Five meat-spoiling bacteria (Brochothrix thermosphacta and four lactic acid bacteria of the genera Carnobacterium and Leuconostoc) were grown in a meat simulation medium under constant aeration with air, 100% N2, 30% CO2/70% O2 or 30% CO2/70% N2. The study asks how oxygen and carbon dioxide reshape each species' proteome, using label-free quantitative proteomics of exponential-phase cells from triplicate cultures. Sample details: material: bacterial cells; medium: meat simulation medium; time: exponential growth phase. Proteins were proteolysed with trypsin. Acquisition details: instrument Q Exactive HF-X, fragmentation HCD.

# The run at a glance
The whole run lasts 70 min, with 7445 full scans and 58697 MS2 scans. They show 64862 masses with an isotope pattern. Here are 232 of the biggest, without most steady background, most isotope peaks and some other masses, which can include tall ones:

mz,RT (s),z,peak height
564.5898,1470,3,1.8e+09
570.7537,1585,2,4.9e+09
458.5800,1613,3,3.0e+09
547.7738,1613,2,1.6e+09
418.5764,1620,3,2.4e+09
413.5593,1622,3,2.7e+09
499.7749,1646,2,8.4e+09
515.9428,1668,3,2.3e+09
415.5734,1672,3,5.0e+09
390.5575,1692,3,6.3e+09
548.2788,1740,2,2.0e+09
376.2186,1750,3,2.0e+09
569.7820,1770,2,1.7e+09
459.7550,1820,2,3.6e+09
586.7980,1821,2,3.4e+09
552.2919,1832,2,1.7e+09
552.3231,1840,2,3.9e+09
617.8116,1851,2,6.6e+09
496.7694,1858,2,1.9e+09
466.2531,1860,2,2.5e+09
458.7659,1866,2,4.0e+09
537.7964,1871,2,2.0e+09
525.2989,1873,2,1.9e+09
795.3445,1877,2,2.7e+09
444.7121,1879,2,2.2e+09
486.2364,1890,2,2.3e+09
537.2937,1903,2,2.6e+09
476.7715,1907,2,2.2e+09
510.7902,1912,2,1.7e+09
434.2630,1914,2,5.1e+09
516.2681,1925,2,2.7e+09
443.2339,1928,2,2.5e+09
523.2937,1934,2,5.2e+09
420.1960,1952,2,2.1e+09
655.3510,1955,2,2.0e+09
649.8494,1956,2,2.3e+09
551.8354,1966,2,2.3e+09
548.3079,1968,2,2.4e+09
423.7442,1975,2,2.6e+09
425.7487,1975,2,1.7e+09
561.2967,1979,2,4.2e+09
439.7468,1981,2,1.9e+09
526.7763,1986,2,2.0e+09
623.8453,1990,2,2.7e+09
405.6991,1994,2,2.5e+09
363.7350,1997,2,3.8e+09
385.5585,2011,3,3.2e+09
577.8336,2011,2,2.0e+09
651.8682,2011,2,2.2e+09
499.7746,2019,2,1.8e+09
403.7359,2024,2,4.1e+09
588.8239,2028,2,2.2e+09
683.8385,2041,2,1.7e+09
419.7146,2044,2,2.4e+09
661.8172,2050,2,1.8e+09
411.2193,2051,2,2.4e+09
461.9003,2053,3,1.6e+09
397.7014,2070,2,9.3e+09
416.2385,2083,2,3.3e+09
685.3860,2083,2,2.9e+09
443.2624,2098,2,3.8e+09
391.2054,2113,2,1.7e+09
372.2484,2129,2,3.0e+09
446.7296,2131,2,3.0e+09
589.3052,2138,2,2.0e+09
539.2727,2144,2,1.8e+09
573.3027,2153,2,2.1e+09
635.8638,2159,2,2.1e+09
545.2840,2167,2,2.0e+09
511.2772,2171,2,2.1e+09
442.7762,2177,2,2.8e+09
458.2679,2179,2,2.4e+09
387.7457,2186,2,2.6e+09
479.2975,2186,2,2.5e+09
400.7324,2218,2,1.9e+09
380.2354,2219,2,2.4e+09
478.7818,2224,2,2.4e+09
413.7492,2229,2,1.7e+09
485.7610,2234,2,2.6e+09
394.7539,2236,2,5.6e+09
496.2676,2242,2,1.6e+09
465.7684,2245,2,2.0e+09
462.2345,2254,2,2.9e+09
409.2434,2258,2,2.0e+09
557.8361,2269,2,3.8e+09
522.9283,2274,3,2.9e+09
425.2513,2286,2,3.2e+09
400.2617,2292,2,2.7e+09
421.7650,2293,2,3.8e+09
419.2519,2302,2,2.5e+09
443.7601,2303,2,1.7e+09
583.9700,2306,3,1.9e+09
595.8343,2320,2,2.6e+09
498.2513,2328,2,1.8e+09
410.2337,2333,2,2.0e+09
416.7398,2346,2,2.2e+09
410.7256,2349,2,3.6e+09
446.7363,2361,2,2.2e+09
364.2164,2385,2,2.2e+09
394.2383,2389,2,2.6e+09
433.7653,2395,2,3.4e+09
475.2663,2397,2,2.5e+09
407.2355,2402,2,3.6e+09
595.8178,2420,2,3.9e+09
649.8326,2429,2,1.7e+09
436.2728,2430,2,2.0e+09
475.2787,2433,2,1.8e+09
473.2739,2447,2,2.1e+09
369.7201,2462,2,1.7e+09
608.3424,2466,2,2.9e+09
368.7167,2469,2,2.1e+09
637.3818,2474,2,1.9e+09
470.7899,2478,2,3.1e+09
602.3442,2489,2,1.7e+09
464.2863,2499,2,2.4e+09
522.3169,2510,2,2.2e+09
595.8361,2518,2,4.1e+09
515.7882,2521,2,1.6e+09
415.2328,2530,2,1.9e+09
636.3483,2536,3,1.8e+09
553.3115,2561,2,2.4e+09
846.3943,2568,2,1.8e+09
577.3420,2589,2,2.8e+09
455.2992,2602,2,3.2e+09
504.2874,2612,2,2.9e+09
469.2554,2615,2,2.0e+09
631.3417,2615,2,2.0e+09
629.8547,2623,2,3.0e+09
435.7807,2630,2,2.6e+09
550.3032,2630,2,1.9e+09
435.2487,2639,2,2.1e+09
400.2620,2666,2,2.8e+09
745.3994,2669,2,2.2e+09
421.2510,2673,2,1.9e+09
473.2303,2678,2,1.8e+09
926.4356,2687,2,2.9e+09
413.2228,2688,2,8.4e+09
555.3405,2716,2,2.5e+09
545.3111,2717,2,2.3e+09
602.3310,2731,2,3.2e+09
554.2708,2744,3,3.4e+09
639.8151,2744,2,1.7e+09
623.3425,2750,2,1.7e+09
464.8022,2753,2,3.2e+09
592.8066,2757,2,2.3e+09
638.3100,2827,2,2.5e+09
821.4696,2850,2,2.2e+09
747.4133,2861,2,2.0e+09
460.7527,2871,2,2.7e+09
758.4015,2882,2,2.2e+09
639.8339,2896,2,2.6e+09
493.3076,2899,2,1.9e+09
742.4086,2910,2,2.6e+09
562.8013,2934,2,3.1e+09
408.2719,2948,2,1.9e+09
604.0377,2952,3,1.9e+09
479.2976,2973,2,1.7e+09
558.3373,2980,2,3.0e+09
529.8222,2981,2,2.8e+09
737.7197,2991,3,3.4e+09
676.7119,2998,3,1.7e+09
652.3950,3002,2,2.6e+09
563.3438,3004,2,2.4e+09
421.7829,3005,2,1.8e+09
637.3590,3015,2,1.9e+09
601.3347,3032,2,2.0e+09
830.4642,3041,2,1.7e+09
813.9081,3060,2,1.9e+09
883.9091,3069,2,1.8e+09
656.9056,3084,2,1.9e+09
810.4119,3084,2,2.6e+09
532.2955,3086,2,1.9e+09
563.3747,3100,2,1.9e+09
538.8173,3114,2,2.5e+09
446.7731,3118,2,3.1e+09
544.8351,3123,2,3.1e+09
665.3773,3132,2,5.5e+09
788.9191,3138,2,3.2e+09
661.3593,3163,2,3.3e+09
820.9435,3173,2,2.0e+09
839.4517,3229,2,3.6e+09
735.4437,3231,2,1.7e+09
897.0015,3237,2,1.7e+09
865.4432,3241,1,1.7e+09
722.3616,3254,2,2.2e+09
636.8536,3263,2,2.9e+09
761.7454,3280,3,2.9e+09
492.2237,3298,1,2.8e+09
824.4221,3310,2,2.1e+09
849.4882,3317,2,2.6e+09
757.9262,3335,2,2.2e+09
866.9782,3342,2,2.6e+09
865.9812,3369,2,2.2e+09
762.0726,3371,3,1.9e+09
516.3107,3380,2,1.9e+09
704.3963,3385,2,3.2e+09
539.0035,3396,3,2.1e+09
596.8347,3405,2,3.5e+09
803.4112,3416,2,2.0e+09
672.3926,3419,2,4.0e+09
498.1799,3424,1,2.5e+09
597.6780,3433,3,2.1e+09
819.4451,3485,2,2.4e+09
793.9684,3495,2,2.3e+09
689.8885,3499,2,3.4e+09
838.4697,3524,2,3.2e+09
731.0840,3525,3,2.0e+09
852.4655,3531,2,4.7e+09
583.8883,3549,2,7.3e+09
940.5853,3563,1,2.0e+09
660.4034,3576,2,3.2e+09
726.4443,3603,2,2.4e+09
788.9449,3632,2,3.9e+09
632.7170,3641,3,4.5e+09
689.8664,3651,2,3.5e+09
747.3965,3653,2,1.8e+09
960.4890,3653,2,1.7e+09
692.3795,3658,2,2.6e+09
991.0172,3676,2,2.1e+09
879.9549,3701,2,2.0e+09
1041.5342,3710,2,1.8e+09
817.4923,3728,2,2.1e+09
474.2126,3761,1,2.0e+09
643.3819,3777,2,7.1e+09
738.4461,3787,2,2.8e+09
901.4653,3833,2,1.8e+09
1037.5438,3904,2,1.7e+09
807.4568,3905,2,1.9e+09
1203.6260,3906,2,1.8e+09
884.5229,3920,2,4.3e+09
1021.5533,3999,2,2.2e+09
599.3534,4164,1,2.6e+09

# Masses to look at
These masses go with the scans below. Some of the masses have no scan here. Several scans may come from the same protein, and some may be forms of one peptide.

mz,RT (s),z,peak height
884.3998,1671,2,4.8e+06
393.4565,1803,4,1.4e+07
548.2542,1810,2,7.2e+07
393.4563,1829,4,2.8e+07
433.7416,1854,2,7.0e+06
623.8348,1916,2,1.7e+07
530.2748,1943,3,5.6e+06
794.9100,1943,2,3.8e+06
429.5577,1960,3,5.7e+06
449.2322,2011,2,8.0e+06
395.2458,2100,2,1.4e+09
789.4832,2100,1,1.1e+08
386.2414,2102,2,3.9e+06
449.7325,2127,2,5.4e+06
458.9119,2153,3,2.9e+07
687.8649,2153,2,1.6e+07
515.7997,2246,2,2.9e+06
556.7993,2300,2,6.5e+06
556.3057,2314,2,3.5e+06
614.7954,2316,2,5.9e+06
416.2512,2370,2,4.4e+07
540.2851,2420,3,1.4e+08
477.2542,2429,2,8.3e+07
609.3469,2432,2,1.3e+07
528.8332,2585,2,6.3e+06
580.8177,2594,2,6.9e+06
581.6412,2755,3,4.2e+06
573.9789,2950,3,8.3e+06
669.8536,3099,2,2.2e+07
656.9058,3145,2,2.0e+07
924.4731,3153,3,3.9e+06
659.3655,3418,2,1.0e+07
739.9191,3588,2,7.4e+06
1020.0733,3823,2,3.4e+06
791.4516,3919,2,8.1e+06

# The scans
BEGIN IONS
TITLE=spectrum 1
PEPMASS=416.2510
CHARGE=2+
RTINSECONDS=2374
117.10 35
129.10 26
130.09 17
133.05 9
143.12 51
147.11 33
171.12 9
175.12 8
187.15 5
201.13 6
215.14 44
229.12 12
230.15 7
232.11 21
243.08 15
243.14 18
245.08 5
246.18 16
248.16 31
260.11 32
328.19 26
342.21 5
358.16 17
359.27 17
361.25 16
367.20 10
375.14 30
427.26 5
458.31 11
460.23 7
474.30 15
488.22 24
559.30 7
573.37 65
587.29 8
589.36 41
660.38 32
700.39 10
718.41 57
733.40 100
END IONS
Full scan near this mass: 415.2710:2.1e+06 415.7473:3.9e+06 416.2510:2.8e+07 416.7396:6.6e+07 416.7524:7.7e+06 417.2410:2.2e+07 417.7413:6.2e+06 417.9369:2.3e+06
Putative peptide: IEDILTK (confidence 90%)
From: Toxic anion resistance protein (yaaN, A0A1D2LUV1)
Labelled peaks: y1 147.11, y2 248.16, y3 361.25, y5 589.36, y6 718.41, b2 243.14, b3 358.16, y1-H2O 129.10, y1-NH3 130.09, y2-H2O 230.15, y6-H2O 700.39, a2 215.14, int. DIL 342.21

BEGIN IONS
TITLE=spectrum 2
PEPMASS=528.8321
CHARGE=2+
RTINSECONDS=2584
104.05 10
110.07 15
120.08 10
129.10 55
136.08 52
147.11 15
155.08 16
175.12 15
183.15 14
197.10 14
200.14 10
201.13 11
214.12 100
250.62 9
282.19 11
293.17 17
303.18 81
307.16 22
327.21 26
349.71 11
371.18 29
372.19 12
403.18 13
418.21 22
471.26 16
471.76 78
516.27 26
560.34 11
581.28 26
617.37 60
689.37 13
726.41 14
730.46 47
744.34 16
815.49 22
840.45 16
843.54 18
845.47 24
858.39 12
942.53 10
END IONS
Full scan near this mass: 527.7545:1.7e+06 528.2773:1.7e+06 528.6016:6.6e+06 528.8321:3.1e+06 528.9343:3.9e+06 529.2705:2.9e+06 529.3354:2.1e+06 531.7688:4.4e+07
Putative peptide: VNIIGGSVAVK (confidence 98%)
From: Carbon-nitrogen family hydrolase (CNY62_01700, A0A1D2L762)
Labelled peaks: y1 147.11, y7 617.37, y8 730.46, y9 843.54, b2 214.12, b3 327.21, y1-H2O 129.10, b2-NH3 197.10
Another precursor seems to contribute: MDRLPLNYYDQR, charge 3, m/z 528.60; its peaks: y1 175.12, y2 303.18, b3 403.18, y3 418.21, b4 516.27, y4 581.28, b6 726.41, y5 744.34, b7 840.45, y6 858.39

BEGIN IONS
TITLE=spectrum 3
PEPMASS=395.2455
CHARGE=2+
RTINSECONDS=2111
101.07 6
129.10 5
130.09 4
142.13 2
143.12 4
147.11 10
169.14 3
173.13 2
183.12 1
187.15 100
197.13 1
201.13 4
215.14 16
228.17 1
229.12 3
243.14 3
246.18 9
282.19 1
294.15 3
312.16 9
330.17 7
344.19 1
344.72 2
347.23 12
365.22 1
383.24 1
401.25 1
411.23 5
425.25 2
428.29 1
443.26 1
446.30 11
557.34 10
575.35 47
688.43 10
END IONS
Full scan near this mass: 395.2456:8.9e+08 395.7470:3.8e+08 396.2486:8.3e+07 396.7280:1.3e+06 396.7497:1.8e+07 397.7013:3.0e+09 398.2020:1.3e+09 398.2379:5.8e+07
Putative peptide: TLEVTVK (confidence 99%)
From: Small ribosomal subunit protein uS11 (rpsK, A0A1D2KGU2)
Labelled peaks: y1 147.11, y2 246.18, y3 347.23, y4 446.30, y5 575.35, y6 688.43, y6++ 344.72, b2 215.14, b3 344.19, b4 443.26, y1-H2O 129.10, y1-NH3 130.09, y2-H2O 228.17, y4-H2O 428.29, y5-H2O 557.34, b2-H2O 197.13, b4-H2O 425.25, a2 187.15, int. VT-CO 173.13, int. VT-H2O 183.12, int. VT 201.13, int. EV 229.12, int. LE 243.14, int. EVT-H2O 312.16, int. EVT 330.17

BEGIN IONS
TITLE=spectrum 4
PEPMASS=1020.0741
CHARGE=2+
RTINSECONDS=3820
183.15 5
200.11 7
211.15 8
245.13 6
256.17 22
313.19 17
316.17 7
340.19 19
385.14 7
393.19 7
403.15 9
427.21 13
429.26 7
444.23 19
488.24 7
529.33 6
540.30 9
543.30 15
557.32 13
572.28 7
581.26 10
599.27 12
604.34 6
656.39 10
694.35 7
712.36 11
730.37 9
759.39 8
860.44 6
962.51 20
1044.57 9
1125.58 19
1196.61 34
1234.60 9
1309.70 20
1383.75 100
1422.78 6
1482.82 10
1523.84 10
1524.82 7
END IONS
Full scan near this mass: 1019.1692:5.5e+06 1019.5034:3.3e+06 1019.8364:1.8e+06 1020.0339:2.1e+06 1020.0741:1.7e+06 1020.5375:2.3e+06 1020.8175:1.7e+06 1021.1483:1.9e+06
Putative peptide: QAIMLVPEIALTPQMVER (confidence 90%)
From: Replication restart protein PriA (priA, A0A1D2LDI7)
Labelled peaks: y6 759.39, y7 860.44, y9 1044.57, y12 1383.75, y13 1482.82, b2 200.11, b3 313.19, b4 444.23, b5 557.32, b6 656.39, b4-NH3 427.21, b5-NH3 540.30, a5 529.33, int. AIM 316.17, int. PEI 340.19, int. AIML 429.26
Another precursor seems to contribute: EGTDITLIAYGAMVQESLK, charge 2, m/z 1020.04; its peaks: b4 403.15, y5 604.34, b7 730.37, y9 962.51, y10 1125.58, y11 1196.61, y12 1309.70, y14 1523.84

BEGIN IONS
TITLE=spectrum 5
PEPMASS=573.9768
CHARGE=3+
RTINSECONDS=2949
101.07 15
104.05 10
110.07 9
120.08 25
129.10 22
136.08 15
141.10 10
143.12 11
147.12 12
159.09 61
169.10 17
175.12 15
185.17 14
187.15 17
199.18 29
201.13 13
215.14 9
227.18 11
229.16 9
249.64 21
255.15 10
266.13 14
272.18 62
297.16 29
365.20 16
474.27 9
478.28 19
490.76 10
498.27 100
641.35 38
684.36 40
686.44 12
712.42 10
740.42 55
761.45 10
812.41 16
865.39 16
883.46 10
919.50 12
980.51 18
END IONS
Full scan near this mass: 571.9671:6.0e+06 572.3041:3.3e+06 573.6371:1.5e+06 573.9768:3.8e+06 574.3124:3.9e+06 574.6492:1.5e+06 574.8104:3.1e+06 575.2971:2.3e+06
Putative peptide: GAHVLYVPAQWPEPR (confidence 99%)
From: Carbon-nitrogen family hydrolase (CNY62_01700, A0A1D2L762)
Labelled peaks: y1 175.12, y2 272.18, y4 498.27, y4++ 249.64, y5 684.36, y6 812.41, y7 883.46, y8 980.51, y8++ 490.76, b3 266.13, b4 365.20, b5 478.28, b6 641.35, b7 740.42, y2-NH3 255.15, a2 101.07, a7 712.42, int. PA-CO 141.10, int. PA 169.10, int. PAQ 297.16, imm H 110.07, imm Y 136.08, imm W 159.09

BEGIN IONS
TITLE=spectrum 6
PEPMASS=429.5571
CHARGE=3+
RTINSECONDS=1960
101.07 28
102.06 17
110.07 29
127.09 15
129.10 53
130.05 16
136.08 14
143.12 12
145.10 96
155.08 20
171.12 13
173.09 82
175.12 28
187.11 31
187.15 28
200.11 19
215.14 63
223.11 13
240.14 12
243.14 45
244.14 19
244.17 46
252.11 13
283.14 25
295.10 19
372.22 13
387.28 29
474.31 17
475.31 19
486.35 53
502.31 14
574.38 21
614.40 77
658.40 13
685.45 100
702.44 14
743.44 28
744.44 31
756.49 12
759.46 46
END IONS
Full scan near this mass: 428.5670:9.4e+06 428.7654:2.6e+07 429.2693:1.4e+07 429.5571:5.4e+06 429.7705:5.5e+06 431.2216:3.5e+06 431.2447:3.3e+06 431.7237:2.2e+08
Putative peptide: LTIYDGHDPQK (confidence 60%)
From: Putative exopolyphosphatase, Ppx (BTBSAS_90033, A0A1D2K261), if the peptide is right
Labelled peaks: y3 372.22, b2 215.14, a2 187.15, imm H 110.07, imm Y 136.08

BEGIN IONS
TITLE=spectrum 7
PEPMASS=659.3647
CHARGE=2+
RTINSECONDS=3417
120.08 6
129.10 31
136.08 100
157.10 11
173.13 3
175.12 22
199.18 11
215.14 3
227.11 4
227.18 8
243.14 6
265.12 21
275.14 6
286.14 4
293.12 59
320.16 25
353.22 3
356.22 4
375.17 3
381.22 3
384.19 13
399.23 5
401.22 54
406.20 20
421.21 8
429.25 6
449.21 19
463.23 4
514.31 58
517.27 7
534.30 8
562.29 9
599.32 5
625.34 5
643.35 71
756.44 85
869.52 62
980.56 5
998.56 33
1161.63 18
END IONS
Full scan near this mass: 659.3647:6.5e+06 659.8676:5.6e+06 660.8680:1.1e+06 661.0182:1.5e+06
Putative peptide: GVYELLELPER (confidence 99%)
From: Replication restart protein PriA (priA, A0A1D2LDI7)
Labelled peaks: y1 175.12, y3 401.22, y4 514.31, y5 643.35, y6 756.44, y7 869.52, y8 998.56, y9 1161.63, b2 157.10, b3 320.16, b4 449.21, b5 562.29, y3-NH3 384.19, y5-H2O 625.34, y8-H2O 980.56, a2 129.10, a4 421.21, a5 534.30, int. LL-CO 199.18, int. EL-CO 215.14, int. PE 227.11, int. LL 227.18, int. EL 243.14, int. YE-CO 265.12, int. YE 293.12, int. ELL 356.22, int. YEL 406.20, imm Y 136.08

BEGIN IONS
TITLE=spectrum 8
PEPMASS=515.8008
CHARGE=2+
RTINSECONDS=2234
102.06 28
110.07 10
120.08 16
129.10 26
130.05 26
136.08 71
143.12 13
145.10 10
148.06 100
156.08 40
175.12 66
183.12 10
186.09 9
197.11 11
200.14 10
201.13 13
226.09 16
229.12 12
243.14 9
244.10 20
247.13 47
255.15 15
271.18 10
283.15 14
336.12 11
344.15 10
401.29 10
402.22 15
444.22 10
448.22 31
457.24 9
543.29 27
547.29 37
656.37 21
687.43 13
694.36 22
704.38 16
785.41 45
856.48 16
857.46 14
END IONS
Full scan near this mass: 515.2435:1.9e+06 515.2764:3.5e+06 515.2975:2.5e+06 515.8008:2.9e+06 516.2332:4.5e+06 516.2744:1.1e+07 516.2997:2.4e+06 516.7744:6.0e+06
Putative peptide: GRIPVFADR (confidence 90%)
From: Carbon-nitrogen family hydrolase (CNY62_01700, A0A1D2L762)
Labelled peaks: y1 175.12, y6 704.38, b8 856.48, y3-NH3 344.15, b2-NH3 197.11, imm F 120.08

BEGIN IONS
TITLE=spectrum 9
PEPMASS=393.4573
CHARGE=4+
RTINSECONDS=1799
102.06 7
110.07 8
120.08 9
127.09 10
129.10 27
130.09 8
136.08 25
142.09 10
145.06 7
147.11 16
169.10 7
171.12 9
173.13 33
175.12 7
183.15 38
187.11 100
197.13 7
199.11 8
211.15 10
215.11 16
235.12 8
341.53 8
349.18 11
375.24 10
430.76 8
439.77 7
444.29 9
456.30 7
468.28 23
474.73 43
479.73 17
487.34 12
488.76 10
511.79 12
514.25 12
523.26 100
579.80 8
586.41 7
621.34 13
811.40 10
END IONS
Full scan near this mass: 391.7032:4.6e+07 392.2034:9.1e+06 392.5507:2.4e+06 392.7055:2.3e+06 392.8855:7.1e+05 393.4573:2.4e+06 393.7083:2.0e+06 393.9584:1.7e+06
Putative peptide: DVTPIPHN[Ammonia-loss]GC[Carbamidomethyl]RPPK (confidence 60%)
From: Small ribosomal subunit protein uS11 (rpsK, A0A1D2KGU2), if the peptide is right
Labelled peaks: y1 147.11, y3++ 171.12, y7 811.40, y8++ 474.73, y9++ 523.26, y9+++ 349.18, y10++ 579.80, b2 215.11, y1-H2O 129.10, y1-NH3 130.09, a2 187.11, int. PI-CO 183.15, int. TP 199.11, int. PI 211.15, int. PH 235.12, imm H 110.07

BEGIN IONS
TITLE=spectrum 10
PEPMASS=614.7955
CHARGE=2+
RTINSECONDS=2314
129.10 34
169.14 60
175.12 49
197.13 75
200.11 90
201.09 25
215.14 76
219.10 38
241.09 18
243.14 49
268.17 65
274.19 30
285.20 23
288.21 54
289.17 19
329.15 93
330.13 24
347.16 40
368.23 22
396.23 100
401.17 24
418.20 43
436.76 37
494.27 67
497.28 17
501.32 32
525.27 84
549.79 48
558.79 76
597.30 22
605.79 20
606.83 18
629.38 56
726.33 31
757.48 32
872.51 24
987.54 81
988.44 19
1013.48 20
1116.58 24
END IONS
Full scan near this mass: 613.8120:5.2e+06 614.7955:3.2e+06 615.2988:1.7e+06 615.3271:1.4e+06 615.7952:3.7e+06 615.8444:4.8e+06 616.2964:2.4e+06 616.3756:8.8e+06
Putative peptide: QSSSIC[Carbamidomethyl]YDLR (confidence 90%)
From: Carbon-nitrogen family hydrolase (CNY62_01700, A0A1D2L762)
Labelled peaks: y1 175.12, y2 288.21, y5 726.33, y8 1013.48, prec-H2O++ 605.79

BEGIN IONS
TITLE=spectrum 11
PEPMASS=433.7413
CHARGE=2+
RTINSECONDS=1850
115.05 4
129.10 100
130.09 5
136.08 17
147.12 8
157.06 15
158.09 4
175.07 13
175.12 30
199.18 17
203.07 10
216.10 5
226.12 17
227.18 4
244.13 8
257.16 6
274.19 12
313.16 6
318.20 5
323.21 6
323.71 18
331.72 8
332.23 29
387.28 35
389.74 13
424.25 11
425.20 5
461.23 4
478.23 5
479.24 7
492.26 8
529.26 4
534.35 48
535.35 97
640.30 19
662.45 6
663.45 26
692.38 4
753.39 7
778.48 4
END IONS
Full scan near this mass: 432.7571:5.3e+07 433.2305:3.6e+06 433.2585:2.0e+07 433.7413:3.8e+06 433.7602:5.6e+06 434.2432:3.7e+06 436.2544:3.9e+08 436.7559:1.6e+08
Putative peptide: LLSQYDK (confidence 95%)
From: Carbon-nitrogen family hydrolase (CNY62_01700, A0A1D2L762)
Labelled peaks: y1 147.12, y3 425.20, y5 640.30, y6 753.39, b2 227.18, y1-H2O 129.10, y1-NH3 130.09, y2-H2O 244.13, a2 199.18, imm Y 136.08

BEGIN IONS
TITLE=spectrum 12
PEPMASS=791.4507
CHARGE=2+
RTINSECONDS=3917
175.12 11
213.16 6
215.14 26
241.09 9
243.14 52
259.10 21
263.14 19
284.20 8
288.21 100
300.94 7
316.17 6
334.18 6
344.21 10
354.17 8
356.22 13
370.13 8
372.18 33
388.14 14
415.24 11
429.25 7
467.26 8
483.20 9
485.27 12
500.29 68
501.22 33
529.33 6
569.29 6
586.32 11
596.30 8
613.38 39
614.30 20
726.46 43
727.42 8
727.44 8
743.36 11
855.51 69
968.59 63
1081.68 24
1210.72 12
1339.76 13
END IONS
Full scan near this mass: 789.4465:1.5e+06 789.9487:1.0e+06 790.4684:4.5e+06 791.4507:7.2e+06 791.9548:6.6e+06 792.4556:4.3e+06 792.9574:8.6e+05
Putative peptide: IEEELLELLPDIR (confidence 99%)
From: Replication restart protein PriA (priA, A0A1D2LDI7)
Labelled peaks: y1 175.12, y2 288.21, y4 500.29, y5 613.38, y6 726.46, y7 855.51, y8 968.59, y9 1081.68, y10 1210.72, y11 1339.76, b2 243.14, b3 372.18, b4 501.22, b3-H2O 354.17, b5-H2O 596.30, a2 215.14, int. EE-H2O 241.09, int. EE 259.10, int. ELL 356.22, int. EEE-H2O 370.13, int. EEE 388.14, int. EELL 485.27

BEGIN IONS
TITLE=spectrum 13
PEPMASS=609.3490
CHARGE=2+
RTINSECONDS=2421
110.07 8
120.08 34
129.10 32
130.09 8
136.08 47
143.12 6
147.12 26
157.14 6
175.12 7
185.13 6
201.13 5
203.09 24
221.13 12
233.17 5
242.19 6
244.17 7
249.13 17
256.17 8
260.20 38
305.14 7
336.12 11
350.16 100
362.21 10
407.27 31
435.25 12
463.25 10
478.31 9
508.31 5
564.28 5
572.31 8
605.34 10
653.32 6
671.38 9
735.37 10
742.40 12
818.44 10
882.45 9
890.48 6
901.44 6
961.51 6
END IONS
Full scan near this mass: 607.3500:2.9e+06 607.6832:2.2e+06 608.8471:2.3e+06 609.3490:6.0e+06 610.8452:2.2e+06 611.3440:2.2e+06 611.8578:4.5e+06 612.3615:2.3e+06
Putative peptide: TFLLHGVTGSGK selected as M+1 (confidence 99%)
From: Replication restart protein PriA (priA, A0A1D2LDI7)
Labelled peaks: y1 147.12, y7 605.34, y8 742.40, b2 249.13, b3 362.21, b8++ 435.25, y1-H2O 129.10, y1-NH3 130.09, a2 221.13, imm H 110.07, imm F 120.08

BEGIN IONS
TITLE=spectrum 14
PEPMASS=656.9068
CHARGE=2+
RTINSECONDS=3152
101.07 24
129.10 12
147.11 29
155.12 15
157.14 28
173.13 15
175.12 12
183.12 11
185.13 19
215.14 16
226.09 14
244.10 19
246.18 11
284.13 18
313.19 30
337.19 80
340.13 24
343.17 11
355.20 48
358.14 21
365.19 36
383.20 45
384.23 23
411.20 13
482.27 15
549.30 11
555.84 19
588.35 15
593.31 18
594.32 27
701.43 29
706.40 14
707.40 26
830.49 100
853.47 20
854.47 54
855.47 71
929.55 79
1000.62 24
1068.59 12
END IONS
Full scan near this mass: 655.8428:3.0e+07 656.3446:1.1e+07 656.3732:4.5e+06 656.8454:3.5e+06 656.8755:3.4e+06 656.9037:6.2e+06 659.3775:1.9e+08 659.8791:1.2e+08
Putative peptide: ALQAVGLEVTAIK (confidence 90%)
From: Small ribosomal subunit protein uS11 (rpsK, A0A1D2KGU2)
Labelled peaks: y1 147.11, y10 1000.62, b2 185.13, b3 313.19, b4 384.23, y1-H2O 129.10, y11-H2O++ 555.84, a2 157.14, imm Q 101.07

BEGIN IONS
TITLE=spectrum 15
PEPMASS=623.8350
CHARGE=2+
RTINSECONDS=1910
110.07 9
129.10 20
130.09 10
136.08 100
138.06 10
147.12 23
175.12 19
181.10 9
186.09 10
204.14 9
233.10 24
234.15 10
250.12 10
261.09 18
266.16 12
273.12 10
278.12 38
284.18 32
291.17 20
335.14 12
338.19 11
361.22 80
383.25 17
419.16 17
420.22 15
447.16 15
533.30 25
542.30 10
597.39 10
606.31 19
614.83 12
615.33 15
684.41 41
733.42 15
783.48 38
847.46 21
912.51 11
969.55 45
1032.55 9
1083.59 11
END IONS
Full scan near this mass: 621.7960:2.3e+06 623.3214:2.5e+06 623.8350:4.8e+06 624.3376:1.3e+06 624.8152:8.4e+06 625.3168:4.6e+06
Putative peptide: YNGEVSTIVHK (confidence 99%)
From: Peptidyl-tRNA hydrolase (pth, A0A1D2L0H7)
Labelled peaks: y1 147.12, y2 284.18, y3 383.25, y5 597.39, y6 684.41, y7 783.48, y9 969.55, y10 1083.59, y10++ 542.30, b2 278.12, b3 335.14, y1-H2O 129.10, y1-NH3 130.09, y2-H2O 266.16, y10-H2O++ 533.30, b2-NH3 261.09, b4-NH3 447.16, a2 250.12, prec-H2O++ 614.83, imm H 110.07, imm Y 136.08
Another precursor seems to contribute: ESGQNSILESGK, charge 2, m/z 624.82; its peaks: y2 204.14, y3 291.17, y4 420.22, y7 733.42, y8 847.46, y10 1032.55

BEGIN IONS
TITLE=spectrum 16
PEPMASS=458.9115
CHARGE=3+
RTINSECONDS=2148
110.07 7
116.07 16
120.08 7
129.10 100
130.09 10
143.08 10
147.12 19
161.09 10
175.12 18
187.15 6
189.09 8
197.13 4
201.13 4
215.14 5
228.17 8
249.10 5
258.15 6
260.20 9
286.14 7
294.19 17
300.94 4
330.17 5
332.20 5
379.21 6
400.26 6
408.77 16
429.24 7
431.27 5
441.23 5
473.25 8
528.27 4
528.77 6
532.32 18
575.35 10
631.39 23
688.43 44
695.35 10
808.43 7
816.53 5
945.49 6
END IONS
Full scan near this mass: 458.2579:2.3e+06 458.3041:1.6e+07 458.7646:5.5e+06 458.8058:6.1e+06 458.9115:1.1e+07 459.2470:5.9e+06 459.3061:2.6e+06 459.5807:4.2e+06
Putative peptide: STIQHLGTQDFK (confidence 99%)
From: Peptidyl-tRNA hydrolase (pth, A0A1D2L0H7)
Labelled peaks: y1 147.12, y2 294.19, y6 695.35, y7 808.43, y8 945.49, y8++ 473.25, b2 189.09, y1-H2O 129.10, y1-NH3 130.09, y9-H2O++ 528.27, y9-NH3++ 528.77, a2 161.09, int. IQH 379.21, imm H 110.07, imm F 120.08

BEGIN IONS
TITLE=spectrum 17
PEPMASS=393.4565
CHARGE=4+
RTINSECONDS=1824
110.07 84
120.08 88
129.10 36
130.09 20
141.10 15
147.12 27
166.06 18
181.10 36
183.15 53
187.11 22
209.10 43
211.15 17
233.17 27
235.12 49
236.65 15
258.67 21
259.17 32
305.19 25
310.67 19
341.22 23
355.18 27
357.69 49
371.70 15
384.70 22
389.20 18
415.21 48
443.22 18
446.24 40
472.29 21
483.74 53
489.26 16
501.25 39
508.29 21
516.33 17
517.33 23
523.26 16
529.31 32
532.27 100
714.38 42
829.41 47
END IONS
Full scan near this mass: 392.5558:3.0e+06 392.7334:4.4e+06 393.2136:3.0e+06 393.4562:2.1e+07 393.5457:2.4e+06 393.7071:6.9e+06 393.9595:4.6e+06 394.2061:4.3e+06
Putative peptide: DVTPIPHN[Ammonia-loss]GC[Carbamidomethyl]RPPK (confidence 40%)
From: Small ribosomal subunit protein uS11 (rpsK, A0A1D2KGU2), if the peptide is right
Labelled peaks: y1 147.12, y3 341.22, y6 714.38, y6++ 357.69, y9++ 523.26, b12+++ 443.22, y1-H2O 129.10, y1-NH3 130.09, b5-H2O 508.29, b7-H2O++ 371.70, a2 187.11, prec-NH3++++ 389.20, imm H 110.07

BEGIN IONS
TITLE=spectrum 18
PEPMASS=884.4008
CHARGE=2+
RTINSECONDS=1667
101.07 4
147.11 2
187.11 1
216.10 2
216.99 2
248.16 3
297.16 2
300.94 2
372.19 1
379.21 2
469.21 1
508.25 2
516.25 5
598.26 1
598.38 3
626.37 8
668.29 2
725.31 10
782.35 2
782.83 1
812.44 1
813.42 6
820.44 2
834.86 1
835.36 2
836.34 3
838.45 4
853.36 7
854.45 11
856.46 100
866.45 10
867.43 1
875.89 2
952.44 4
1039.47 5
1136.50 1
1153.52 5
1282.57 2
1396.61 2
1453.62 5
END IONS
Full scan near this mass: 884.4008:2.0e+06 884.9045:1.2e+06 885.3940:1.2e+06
Putative peptide: VSQGNENSVQGC[Carbamidomethyl]EMTK (confidence 99%)
From: Putative exopolyphosphatase, Ppx (BTBSAS_90033, A0A1D2K261)
Labelled peaks: y1 147.11, y2 248.16, y3 379.21, y4 508.25, y5 668.29, y6 725.31, y7 853.36, y8 952.44, y9 1039.47, y10 1153.52, y11 1282.57, y12 1396.61, y13 1453.62, y15++ 834.86, b2 187.11, b4 372.19, y7-H2O 835.36, y7-NH3 836.34, y10-NH3 1136.50, y14-H2O++ 782.35, y14-NH3++ 782.83, b3-H2O 297.16, b5-NH3 469.21, b6-NH3 598.26, prec-NH3++ 875.89, imm Q 101.07

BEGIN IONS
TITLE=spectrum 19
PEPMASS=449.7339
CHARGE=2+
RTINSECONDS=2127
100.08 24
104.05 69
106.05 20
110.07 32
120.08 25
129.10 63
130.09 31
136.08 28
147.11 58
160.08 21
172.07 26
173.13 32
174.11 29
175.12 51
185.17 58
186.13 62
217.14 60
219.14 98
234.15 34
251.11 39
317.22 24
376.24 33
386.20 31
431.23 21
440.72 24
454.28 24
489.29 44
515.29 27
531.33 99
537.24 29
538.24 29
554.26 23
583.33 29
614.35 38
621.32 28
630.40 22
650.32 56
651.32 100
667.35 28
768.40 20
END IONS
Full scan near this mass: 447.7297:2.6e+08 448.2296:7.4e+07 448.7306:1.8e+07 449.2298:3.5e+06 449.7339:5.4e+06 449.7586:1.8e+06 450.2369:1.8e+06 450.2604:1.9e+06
Putative peptide: [Formyl]-VGMEHGLK (confidence 90%)
From: Small ribosomal subunit protein uS11 (rpsK, A0A1D2KGU2)
Labelled peaks: y1 147.11, y3 317.22, y4 454.28, y5 583.33, y7++ 386.20, y1-H2O 129.10, y1-NH3 130.09, y4-NH3++ 219.14, a1 100.08, prec-H2O++ 440.72, imm M 104.05, imm H 110.07

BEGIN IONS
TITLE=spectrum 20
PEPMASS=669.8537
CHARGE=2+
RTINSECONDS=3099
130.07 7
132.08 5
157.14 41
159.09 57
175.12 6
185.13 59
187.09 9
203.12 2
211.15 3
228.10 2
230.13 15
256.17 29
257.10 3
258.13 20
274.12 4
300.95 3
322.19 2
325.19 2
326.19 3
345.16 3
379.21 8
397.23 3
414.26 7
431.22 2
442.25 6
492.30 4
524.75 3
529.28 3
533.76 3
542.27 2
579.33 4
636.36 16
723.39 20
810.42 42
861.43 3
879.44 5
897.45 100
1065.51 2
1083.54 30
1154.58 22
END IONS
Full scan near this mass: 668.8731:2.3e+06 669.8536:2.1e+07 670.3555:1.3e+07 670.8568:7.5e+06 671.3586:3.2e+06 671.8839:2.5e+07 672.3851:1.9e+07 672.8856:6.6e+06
Putative peptide: ALAWSSSGSLGFR (confidence 99%)
From: Small ribosomal subunit protein uS11 (rpsK, A0A1D2KGU2)
Labelled peaks: y1 175.12, y2 322.19, y3 379.21, y4 492.30, y5 579.33, y6 636.36, y7 723.39, y8 810.42, y9 897.45, y10 1083.54, y10++ 542.27, y11 1154.58, b2 185.13, b3 256.17, b4 442.25, b5 529.28, y9-H2O 879.44, y10-NH3++ 533.76, a2 157.14, a4 414.26, int. AW-CO 230.13, int. AW 258.13, int. WS 274.12, int. AWS 345.16, imm W 159.09

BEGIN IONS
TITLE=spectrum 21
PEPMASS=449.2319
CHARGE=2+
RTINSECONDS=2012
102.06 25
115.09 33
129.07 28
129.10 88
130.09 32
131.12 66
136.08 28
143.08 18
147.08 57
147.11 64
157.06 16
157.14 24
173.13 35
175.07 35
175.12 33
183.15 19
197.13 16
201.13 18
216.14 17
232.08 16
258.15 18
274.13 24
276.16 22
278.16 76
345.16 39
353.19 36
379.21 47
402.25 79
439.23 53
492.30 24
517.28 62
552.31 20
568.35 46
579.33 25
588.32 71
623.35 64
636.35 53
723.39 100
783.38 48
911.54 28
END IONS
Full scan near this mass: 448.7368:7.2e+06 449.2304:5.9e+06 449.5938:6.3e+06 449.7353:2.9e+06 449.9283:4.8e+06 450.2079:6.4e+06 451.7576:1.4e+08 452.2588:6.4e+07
Compared with scan 20, the neutral mass is about 441.24 Da lighter. Recurring here: that scan's y1, y3, y4, y5, y6 and y7.
Putative peptide: SSSGSLGFR (confidence 99%)
From: Small ribosomal subunit protein uS11 (rpsK, A0A1D2KGU2)
Labelled peaks: y1 175.12, y3 379.21, y4 492.30, y5 579.33, y6 636.35, y7 723.39, b2 175.07, y7-H2O++ 353.19, b2-H2O 157.06, a2 147.08, int. GSL 258.15

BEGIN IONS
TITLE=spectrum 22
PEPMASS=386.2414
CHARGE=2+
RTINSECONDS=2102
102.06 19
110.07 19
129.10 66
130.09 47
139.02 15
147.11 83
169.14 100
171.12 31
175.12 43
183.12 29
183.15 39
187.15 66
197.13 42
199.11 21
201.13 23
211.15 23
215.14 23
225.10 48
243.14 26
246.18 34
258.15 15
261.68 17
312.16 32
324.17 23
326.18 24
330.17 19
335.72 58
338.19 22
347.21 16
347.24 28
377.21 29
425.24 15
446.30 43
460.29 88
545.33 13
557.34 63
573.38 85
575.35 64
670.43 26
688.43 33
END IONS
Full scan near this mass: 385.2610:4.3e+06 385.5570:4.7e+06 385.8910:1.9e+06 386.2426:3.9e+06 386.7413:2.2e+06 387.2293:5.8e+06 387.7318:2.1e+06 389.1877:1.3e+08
Relative to scan 3, the neutral mass is about 18.01 Da lighter. Shared peaks include that scan's y1, y2, y3, y4, y5 and y6. Shifted by that mass: that scan's b2 to 197.13, b3 to 326.18, b4 to 425.24.
Putative peptide: T[Dehydrated]LEVTVK (confidence 80%) / TLE[Dehydrated]VTVK (confidence 10%)
The site of the modification is ambiguous.
From: Small ribosomal subunit protein uS11 (rpsK, A0A1D2KGU2)
Labelled peaks, taking the likeliest candidate: y1 147.11, y2 246.18, y3 347.24, y4 446.30, y5 575.35, y6 688.43, b2 197.13, b3 326.18, b4 425.24, y1-H2O 129.10, y1-NH3 130.09, y4-NH3++ 215.14, y5-H2O 557.34, y6-H2O 670.43, a2 169.14, int. EVT-H2O 312.16, int. EVT 330.17, imm E 102.06

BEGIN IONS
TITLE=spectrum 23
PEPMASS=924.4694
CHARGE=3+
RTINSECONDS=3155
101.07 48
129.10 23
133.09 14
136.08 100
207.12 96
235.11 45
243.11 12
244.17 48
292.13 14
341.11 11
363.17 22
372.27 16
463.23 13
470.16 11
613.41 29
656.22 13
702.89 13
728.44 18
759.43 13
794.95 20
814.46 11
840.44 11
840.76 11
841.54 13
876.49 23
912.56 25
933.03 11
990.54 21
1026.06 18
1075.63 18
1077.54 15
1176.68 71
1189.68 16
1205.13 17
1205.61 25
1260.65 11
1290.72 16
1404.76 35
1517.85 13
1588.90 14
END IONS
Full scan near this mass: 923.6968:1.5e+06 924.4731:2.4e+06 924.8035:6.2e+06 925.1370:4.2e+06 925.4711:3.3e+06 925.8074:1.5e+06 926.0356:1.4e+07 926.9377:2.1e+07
Putative peptide: AYQNDEADLYAINTNYALDAGLKPK (confidence 99%)
From: Lipoprotein (CNY62_08220, A0A1D2KKT3)
Labelled peaks: y2 244.17, y3 372.27, y6 613.41, y7 728.44, y9 912.56, y10 1075.63, y11 1189.68, y12 1290.72, y13 1404.76, y13++ 702.89, y14 1517.85, y14++ 759.43, y15 1588.90, y15++ 794.95, y16++ 876.49, y17++ 933.03, y18++ 990.54, y19++ 1026.06, y22++ 1205.13, b2 235.11, b3 363.17, y1-H2O 129.10, y23-NH3++ 1260.65, a2 207.12, int. QN 243.11, int. YQ 292.13, int. ADLY 463.23, imm Q 101.07, imm Y 136.08

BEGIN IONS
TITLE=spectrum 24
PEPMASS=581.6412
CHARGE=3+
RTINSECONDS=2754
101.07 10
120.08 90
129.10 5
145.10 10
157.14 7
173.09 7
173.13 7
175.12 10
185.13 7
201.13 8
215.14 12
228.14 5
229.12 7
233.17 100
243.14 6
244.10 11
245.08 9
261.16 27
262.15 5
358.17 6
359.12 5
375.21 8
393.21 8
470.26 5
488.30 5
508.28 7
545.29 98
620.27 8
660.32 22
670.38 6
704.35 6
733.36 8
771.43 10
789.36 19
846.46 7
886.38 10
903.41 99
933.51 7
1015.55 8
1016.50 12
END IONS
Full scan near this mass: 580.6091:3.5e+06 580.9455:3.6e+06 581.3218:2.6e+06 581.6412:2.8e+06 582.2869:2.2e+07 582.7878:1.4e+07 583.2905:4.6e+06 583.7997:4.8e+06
Putative peptide: TAQLAENPFTSISHAR (confidence 90%)
From: Tyrosine recombinase XerC (codV, A0A1D2LY77)
Labelled peaks: y1 175.12, y4 470.26, y6 670.38, y7 771.43, y9 1015.55, y9++ 508.28, b2 173.09, a2 145.10, imm Q 101.07, imm F 120.08
Another precursor seems to contribute: FLNEDPWSR, charge 2, m/z 582.29; its peaks: b2 261.16, y2 262.15, b3 375.21, y4 545.29, y5 660.32, y7 903.41, y8 1016.50

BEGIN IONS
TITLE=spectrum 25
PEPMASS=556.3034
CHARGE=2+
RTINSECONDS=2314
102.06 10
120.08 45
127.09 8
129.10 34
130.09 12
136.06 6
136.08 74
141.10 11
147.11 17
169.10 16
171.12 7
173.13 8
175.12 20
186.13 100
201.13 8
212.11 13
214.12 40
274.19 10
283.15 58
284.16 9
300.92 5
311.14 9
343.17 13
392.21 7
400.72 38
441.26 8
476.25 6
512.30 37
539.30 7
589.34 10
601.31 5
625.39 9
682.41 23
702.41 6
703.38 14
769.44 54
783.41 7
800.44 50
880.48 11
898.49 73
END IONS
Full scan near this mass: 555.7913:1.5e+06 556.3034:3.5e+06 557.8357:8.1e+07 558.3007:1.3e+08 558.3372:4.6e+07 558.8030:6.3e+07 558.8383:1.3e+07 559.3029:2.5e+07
Putative peptide: NVESGIAH[Oxidation]IR (confidence 75%)
From: Small ribosomal subunit protein uS11 (rpsK, A0A1D2KGU2), if the peptide is right
Labelled peaks: y1 175.12, y3 441.26, y4 512.30, y5 625.39, y6 682.41, y7 769.44, y8 898.49, b2 214.12, b3 343.17, y8-H2O 880.48, a2 186.13, int. GI 171.12, imm E 102.06

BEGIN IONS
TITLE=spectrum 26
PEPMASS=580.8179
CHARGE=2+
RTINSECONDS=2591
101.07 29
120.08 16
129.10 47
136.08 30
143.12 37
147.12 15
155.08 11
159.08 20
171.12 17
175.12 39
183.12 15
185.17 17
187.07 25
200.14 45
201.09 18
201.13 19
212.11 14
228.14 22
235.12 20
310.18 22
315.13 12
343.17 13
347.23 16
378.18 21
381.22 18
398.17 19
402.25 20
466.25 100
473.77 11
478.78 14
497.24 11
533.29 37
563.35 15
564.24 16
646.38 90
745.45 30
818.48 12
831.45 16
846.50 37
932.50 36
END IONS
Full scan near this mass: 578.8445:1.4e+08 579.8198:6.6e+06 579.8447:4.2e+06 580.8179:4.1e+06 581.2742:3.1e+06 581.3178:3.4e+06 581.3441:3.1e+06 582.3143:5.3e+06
Putative peptide: GEQTVLMLNR (confidence 99%)
From: Replication restart protein PriA (priA, A0A1D2LDI7)
Labelled peaks: y1 175.12, y3 402.25, y4 533.29, y5 646.38, y6 745.45, y7 846.50, b2 187.07, b3 315.13, y8-H2O++ 478.78, b4-H2O 398.17, b5-H2O 497.24, a2 159.08, imm Q 101.07

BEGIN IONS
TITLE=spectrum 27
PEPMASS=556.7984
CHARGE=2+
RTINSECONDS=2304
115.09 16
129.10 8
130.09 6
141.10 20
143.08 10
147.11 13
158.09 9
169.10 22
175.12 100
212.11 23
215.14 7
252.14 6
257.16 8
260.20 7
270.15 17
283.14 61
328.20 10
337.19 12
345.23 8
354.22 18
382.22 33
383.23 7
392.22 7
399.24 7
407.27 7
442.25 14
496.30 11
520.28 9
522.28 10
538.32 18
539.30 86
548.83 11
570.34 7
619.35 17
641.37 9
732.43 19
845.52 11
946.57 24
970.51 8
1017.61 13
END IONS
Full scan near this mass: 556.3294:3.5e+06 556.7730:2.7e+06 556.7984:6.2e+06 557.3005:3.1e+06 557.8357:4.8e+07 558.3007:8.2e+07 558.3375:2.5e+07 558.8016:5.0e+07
Putative peptide: AASNQAYFIK (confidence 90%)
From: Putative exopolyphosphatase, Ppx (BTBSAS_90033, A0A1D2K261)
Labelled peaks: y1 147.11, y2 260.20, y3 407.27, y4 570.34, y5 641.37, y7++ 442.25, y8 970.51, b2 143.08, y1-H2O 129.10, y1-NH3 130.09, b3-H2O 212.11, a2 115.09

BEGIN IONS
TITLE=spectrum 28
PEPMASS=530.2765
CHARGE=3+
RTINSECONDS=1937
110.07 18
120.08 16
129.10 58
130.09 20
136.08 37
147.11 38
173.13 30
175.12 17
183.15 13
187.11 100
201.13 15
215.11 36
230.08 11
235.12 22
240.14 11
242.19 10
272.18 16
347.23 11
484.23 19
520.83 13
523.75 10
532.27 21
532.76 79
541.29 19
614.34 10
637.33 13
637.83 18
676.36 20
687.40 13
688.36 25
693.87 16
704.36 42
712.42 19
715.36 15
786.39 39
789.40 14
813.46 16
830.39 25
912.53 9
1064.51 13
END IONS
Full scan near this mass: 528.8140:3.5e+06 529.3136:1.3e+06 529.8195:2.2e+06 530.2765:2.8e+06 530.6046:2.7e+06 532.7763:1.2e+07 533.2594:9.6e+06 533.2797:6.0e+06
Putative peptide: VRGNGGYVGDDNIPR (confidence 90%)
From: 1,4-dihydroxy-2-naphthoyl-CoA synthase (menB, A0A1D2LP08)
Labelled peaks: y1 175.12, y2 272.18, y5 614.34, y7 786.39, b6 541.29, b7 704.36, a7 676.36, imm Y 136.08

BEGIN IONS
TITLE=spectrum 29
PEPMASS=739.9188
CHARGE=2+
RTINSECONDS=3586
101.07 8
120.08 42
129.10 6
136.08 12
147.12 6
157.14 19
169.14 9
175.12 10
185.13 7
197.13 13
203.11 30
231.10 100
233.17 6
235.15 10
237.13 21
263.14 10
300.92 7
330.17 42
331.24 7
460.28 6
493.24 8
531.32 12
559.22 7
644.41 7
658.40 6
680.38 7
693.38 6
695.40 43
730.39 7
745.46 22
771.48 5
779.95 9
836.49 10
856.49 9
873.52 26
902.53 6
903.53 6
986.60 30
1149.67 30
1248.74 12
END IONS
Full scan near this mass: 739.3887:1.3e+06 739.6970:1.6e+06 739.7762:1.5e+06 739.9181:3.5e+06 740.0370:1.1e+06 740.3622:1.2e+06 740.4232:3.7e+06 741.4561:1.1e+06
Putative peptide: TEVYLQTIAEALK (confidence 99%)
From: Replication restart protein PriA (priA, A0A1D2LDI7)
Labelled peaks: y1 147.12, y3 331.24, y4 460.28, y5 531.32, y6 644.41, y7 745.46, y8 873.52, y9 986.60, y10 1149.67, y11 1248.74, b2 231.10, b3 330.17, b4 493.24, y1-H2O 129.10, y8-NH3 856.49, a2 203.11, int. IA-CO 157.14, int. IA 185.13, int. VY-CO 235.15, int. VY 263.14, imm Q 101.07, imm Y 136.08

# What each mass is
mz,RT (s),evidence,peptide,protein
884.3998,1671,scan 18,VSQGNENSVQGC[Carbamidomethyl]EMTK,"Putative exopolyphosphatase, Ppx (A0A1D2K261)"
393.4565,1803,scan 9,DVTPIPHN[Ammonia-loss]GC[Carbamidomethyl]RPPK (uncertain),"rpsK, if the peptide is right"
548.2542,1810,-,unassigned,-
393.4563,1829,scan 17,DVTPIPHN[Ammonia-loss]GC[Carbamidomethyl]RPPK (only a guess),"rpsK, if the peptide is right"
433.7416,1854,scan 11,LLSQYDK,Carbon-nitrogen family hydrolase (A0A1D2L762)
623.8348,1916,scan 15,YNGEVSTIVHK,pth
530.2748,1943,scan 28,VRGNGGYVGDDNIPR,menB
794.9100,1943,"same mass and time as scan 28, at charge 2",VRGNGGYVGDDNIPR,menB
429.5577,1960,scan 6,LTIYDGHDPQK (uncertain),"Putative exopolyphosphatase, Ppx (A0A1D2K261), if the peptide is right"
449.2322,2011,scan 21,SSSGSLGFR,rpsK
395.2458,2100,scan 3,TLEVTVK,rpsK
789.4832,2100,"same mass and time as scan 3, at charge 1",TLEVTVK,rpsK
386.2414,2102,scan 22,T[Dehydrated]LEVTVK (site uncertain),rpsK
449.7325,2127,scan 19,[Formyl]-VGMEHGLK,rpsK
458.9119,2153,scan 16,STIQHLGTQDFK,pth
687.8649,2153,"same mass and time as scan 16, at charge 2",STIQHLGTQDFK,pth
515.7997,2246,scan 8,GRIPVFADR,Carbon-nitrogen family hydrolase (A0A1D2L762)
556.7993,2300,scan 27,AASNQAYFIK,"Putative exopolyphosphatase, Ppx (A0A1D2K261)"
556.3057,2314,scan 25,NVESGIAH[Oxidation]IR (uncertain),"rpsK, if the peptide is right"
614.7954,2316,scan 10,QSSSIC[Carbamidomethyl]YDLR,Carbon-nitrogen family hydrolase (A0A1D2L762)
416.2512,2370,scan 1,IEDILTK,yaaN
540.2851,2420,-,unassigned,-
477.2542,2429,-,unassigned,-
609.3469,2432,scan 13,TFLLHGVTGSGK selected as M+1,priA
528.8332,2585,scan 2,VNIIGGSVAVK,Carbon-nitrogen family hydrolase (A0A1D2L762)
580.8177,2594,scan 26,GEQTVLMLNR,priA
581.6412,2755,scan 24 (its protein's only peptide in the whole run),TAQLAENPFTSISHAR,codV (rests on one peptide)
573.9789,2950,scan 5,GAHVLYVPAQWPEPR,Carbon-nitrogen family hydrolase (A0A1D2L762)
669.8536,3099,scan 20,ALAWSSSGSLGFR,rpsK
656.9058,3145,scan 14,ALQAVGLEVTAIK,rpsK
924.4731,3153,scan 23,AYQNDEADLYAINTNYALDAGLKPK,Lipoprotein (A0A1D2KKT3)
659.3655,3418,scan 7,GVYELLELPER,priA
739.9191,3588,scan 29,TEVYLQTIAEALK,priA
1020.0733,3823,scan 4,QAIMLVPEIALTPQMVER,priA
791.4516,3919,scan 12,IEEELLELLPDIR,priA

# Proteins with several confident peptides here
- Scans 2, 5, 8, 10 and 11: 5 peptides of Carbon-nitrogen family hydrolase (CNY62_01700, A0A1D2L762). These scans cover residues 76-86, 104-110, 139-148, 160-174 and 245-253 of its 262 residues.
- Scans 3, 14, 19, 20, 21 and 22: 5 peptides of Small ribosomal subunit protein uS11 (rpsK, A0A1D2KGU2). These scans cover residues 41-53, 73-87 and 99-111 of its 129 residues. Scans 9, 17 and 25 may belong here too.
- Scans 4, 7, 12, 13, 26 and 29: 6 peptides of Replication restart protein PriA (priA, A0A1D2LDI7). These scans cover residues 288-312, 316-333, 439-449, 490-499 and 566-578 of its 802 residues.
- Scans 15 and 16: 2 peptides of Peptidyl-tRNA hydrolase (pth, A0A1D2L0H7). These scans cover residues 42-52 and 116-127 of its 188 residues.
- Scans 18 and 27: 2 peptides of Putative exopolyphosphatase, Ppx (BTBSAS_90033, A0A1D2K261). These scans cover residues 86-95 and 218-233 of its 303 residues. Scan 6 may belong here too.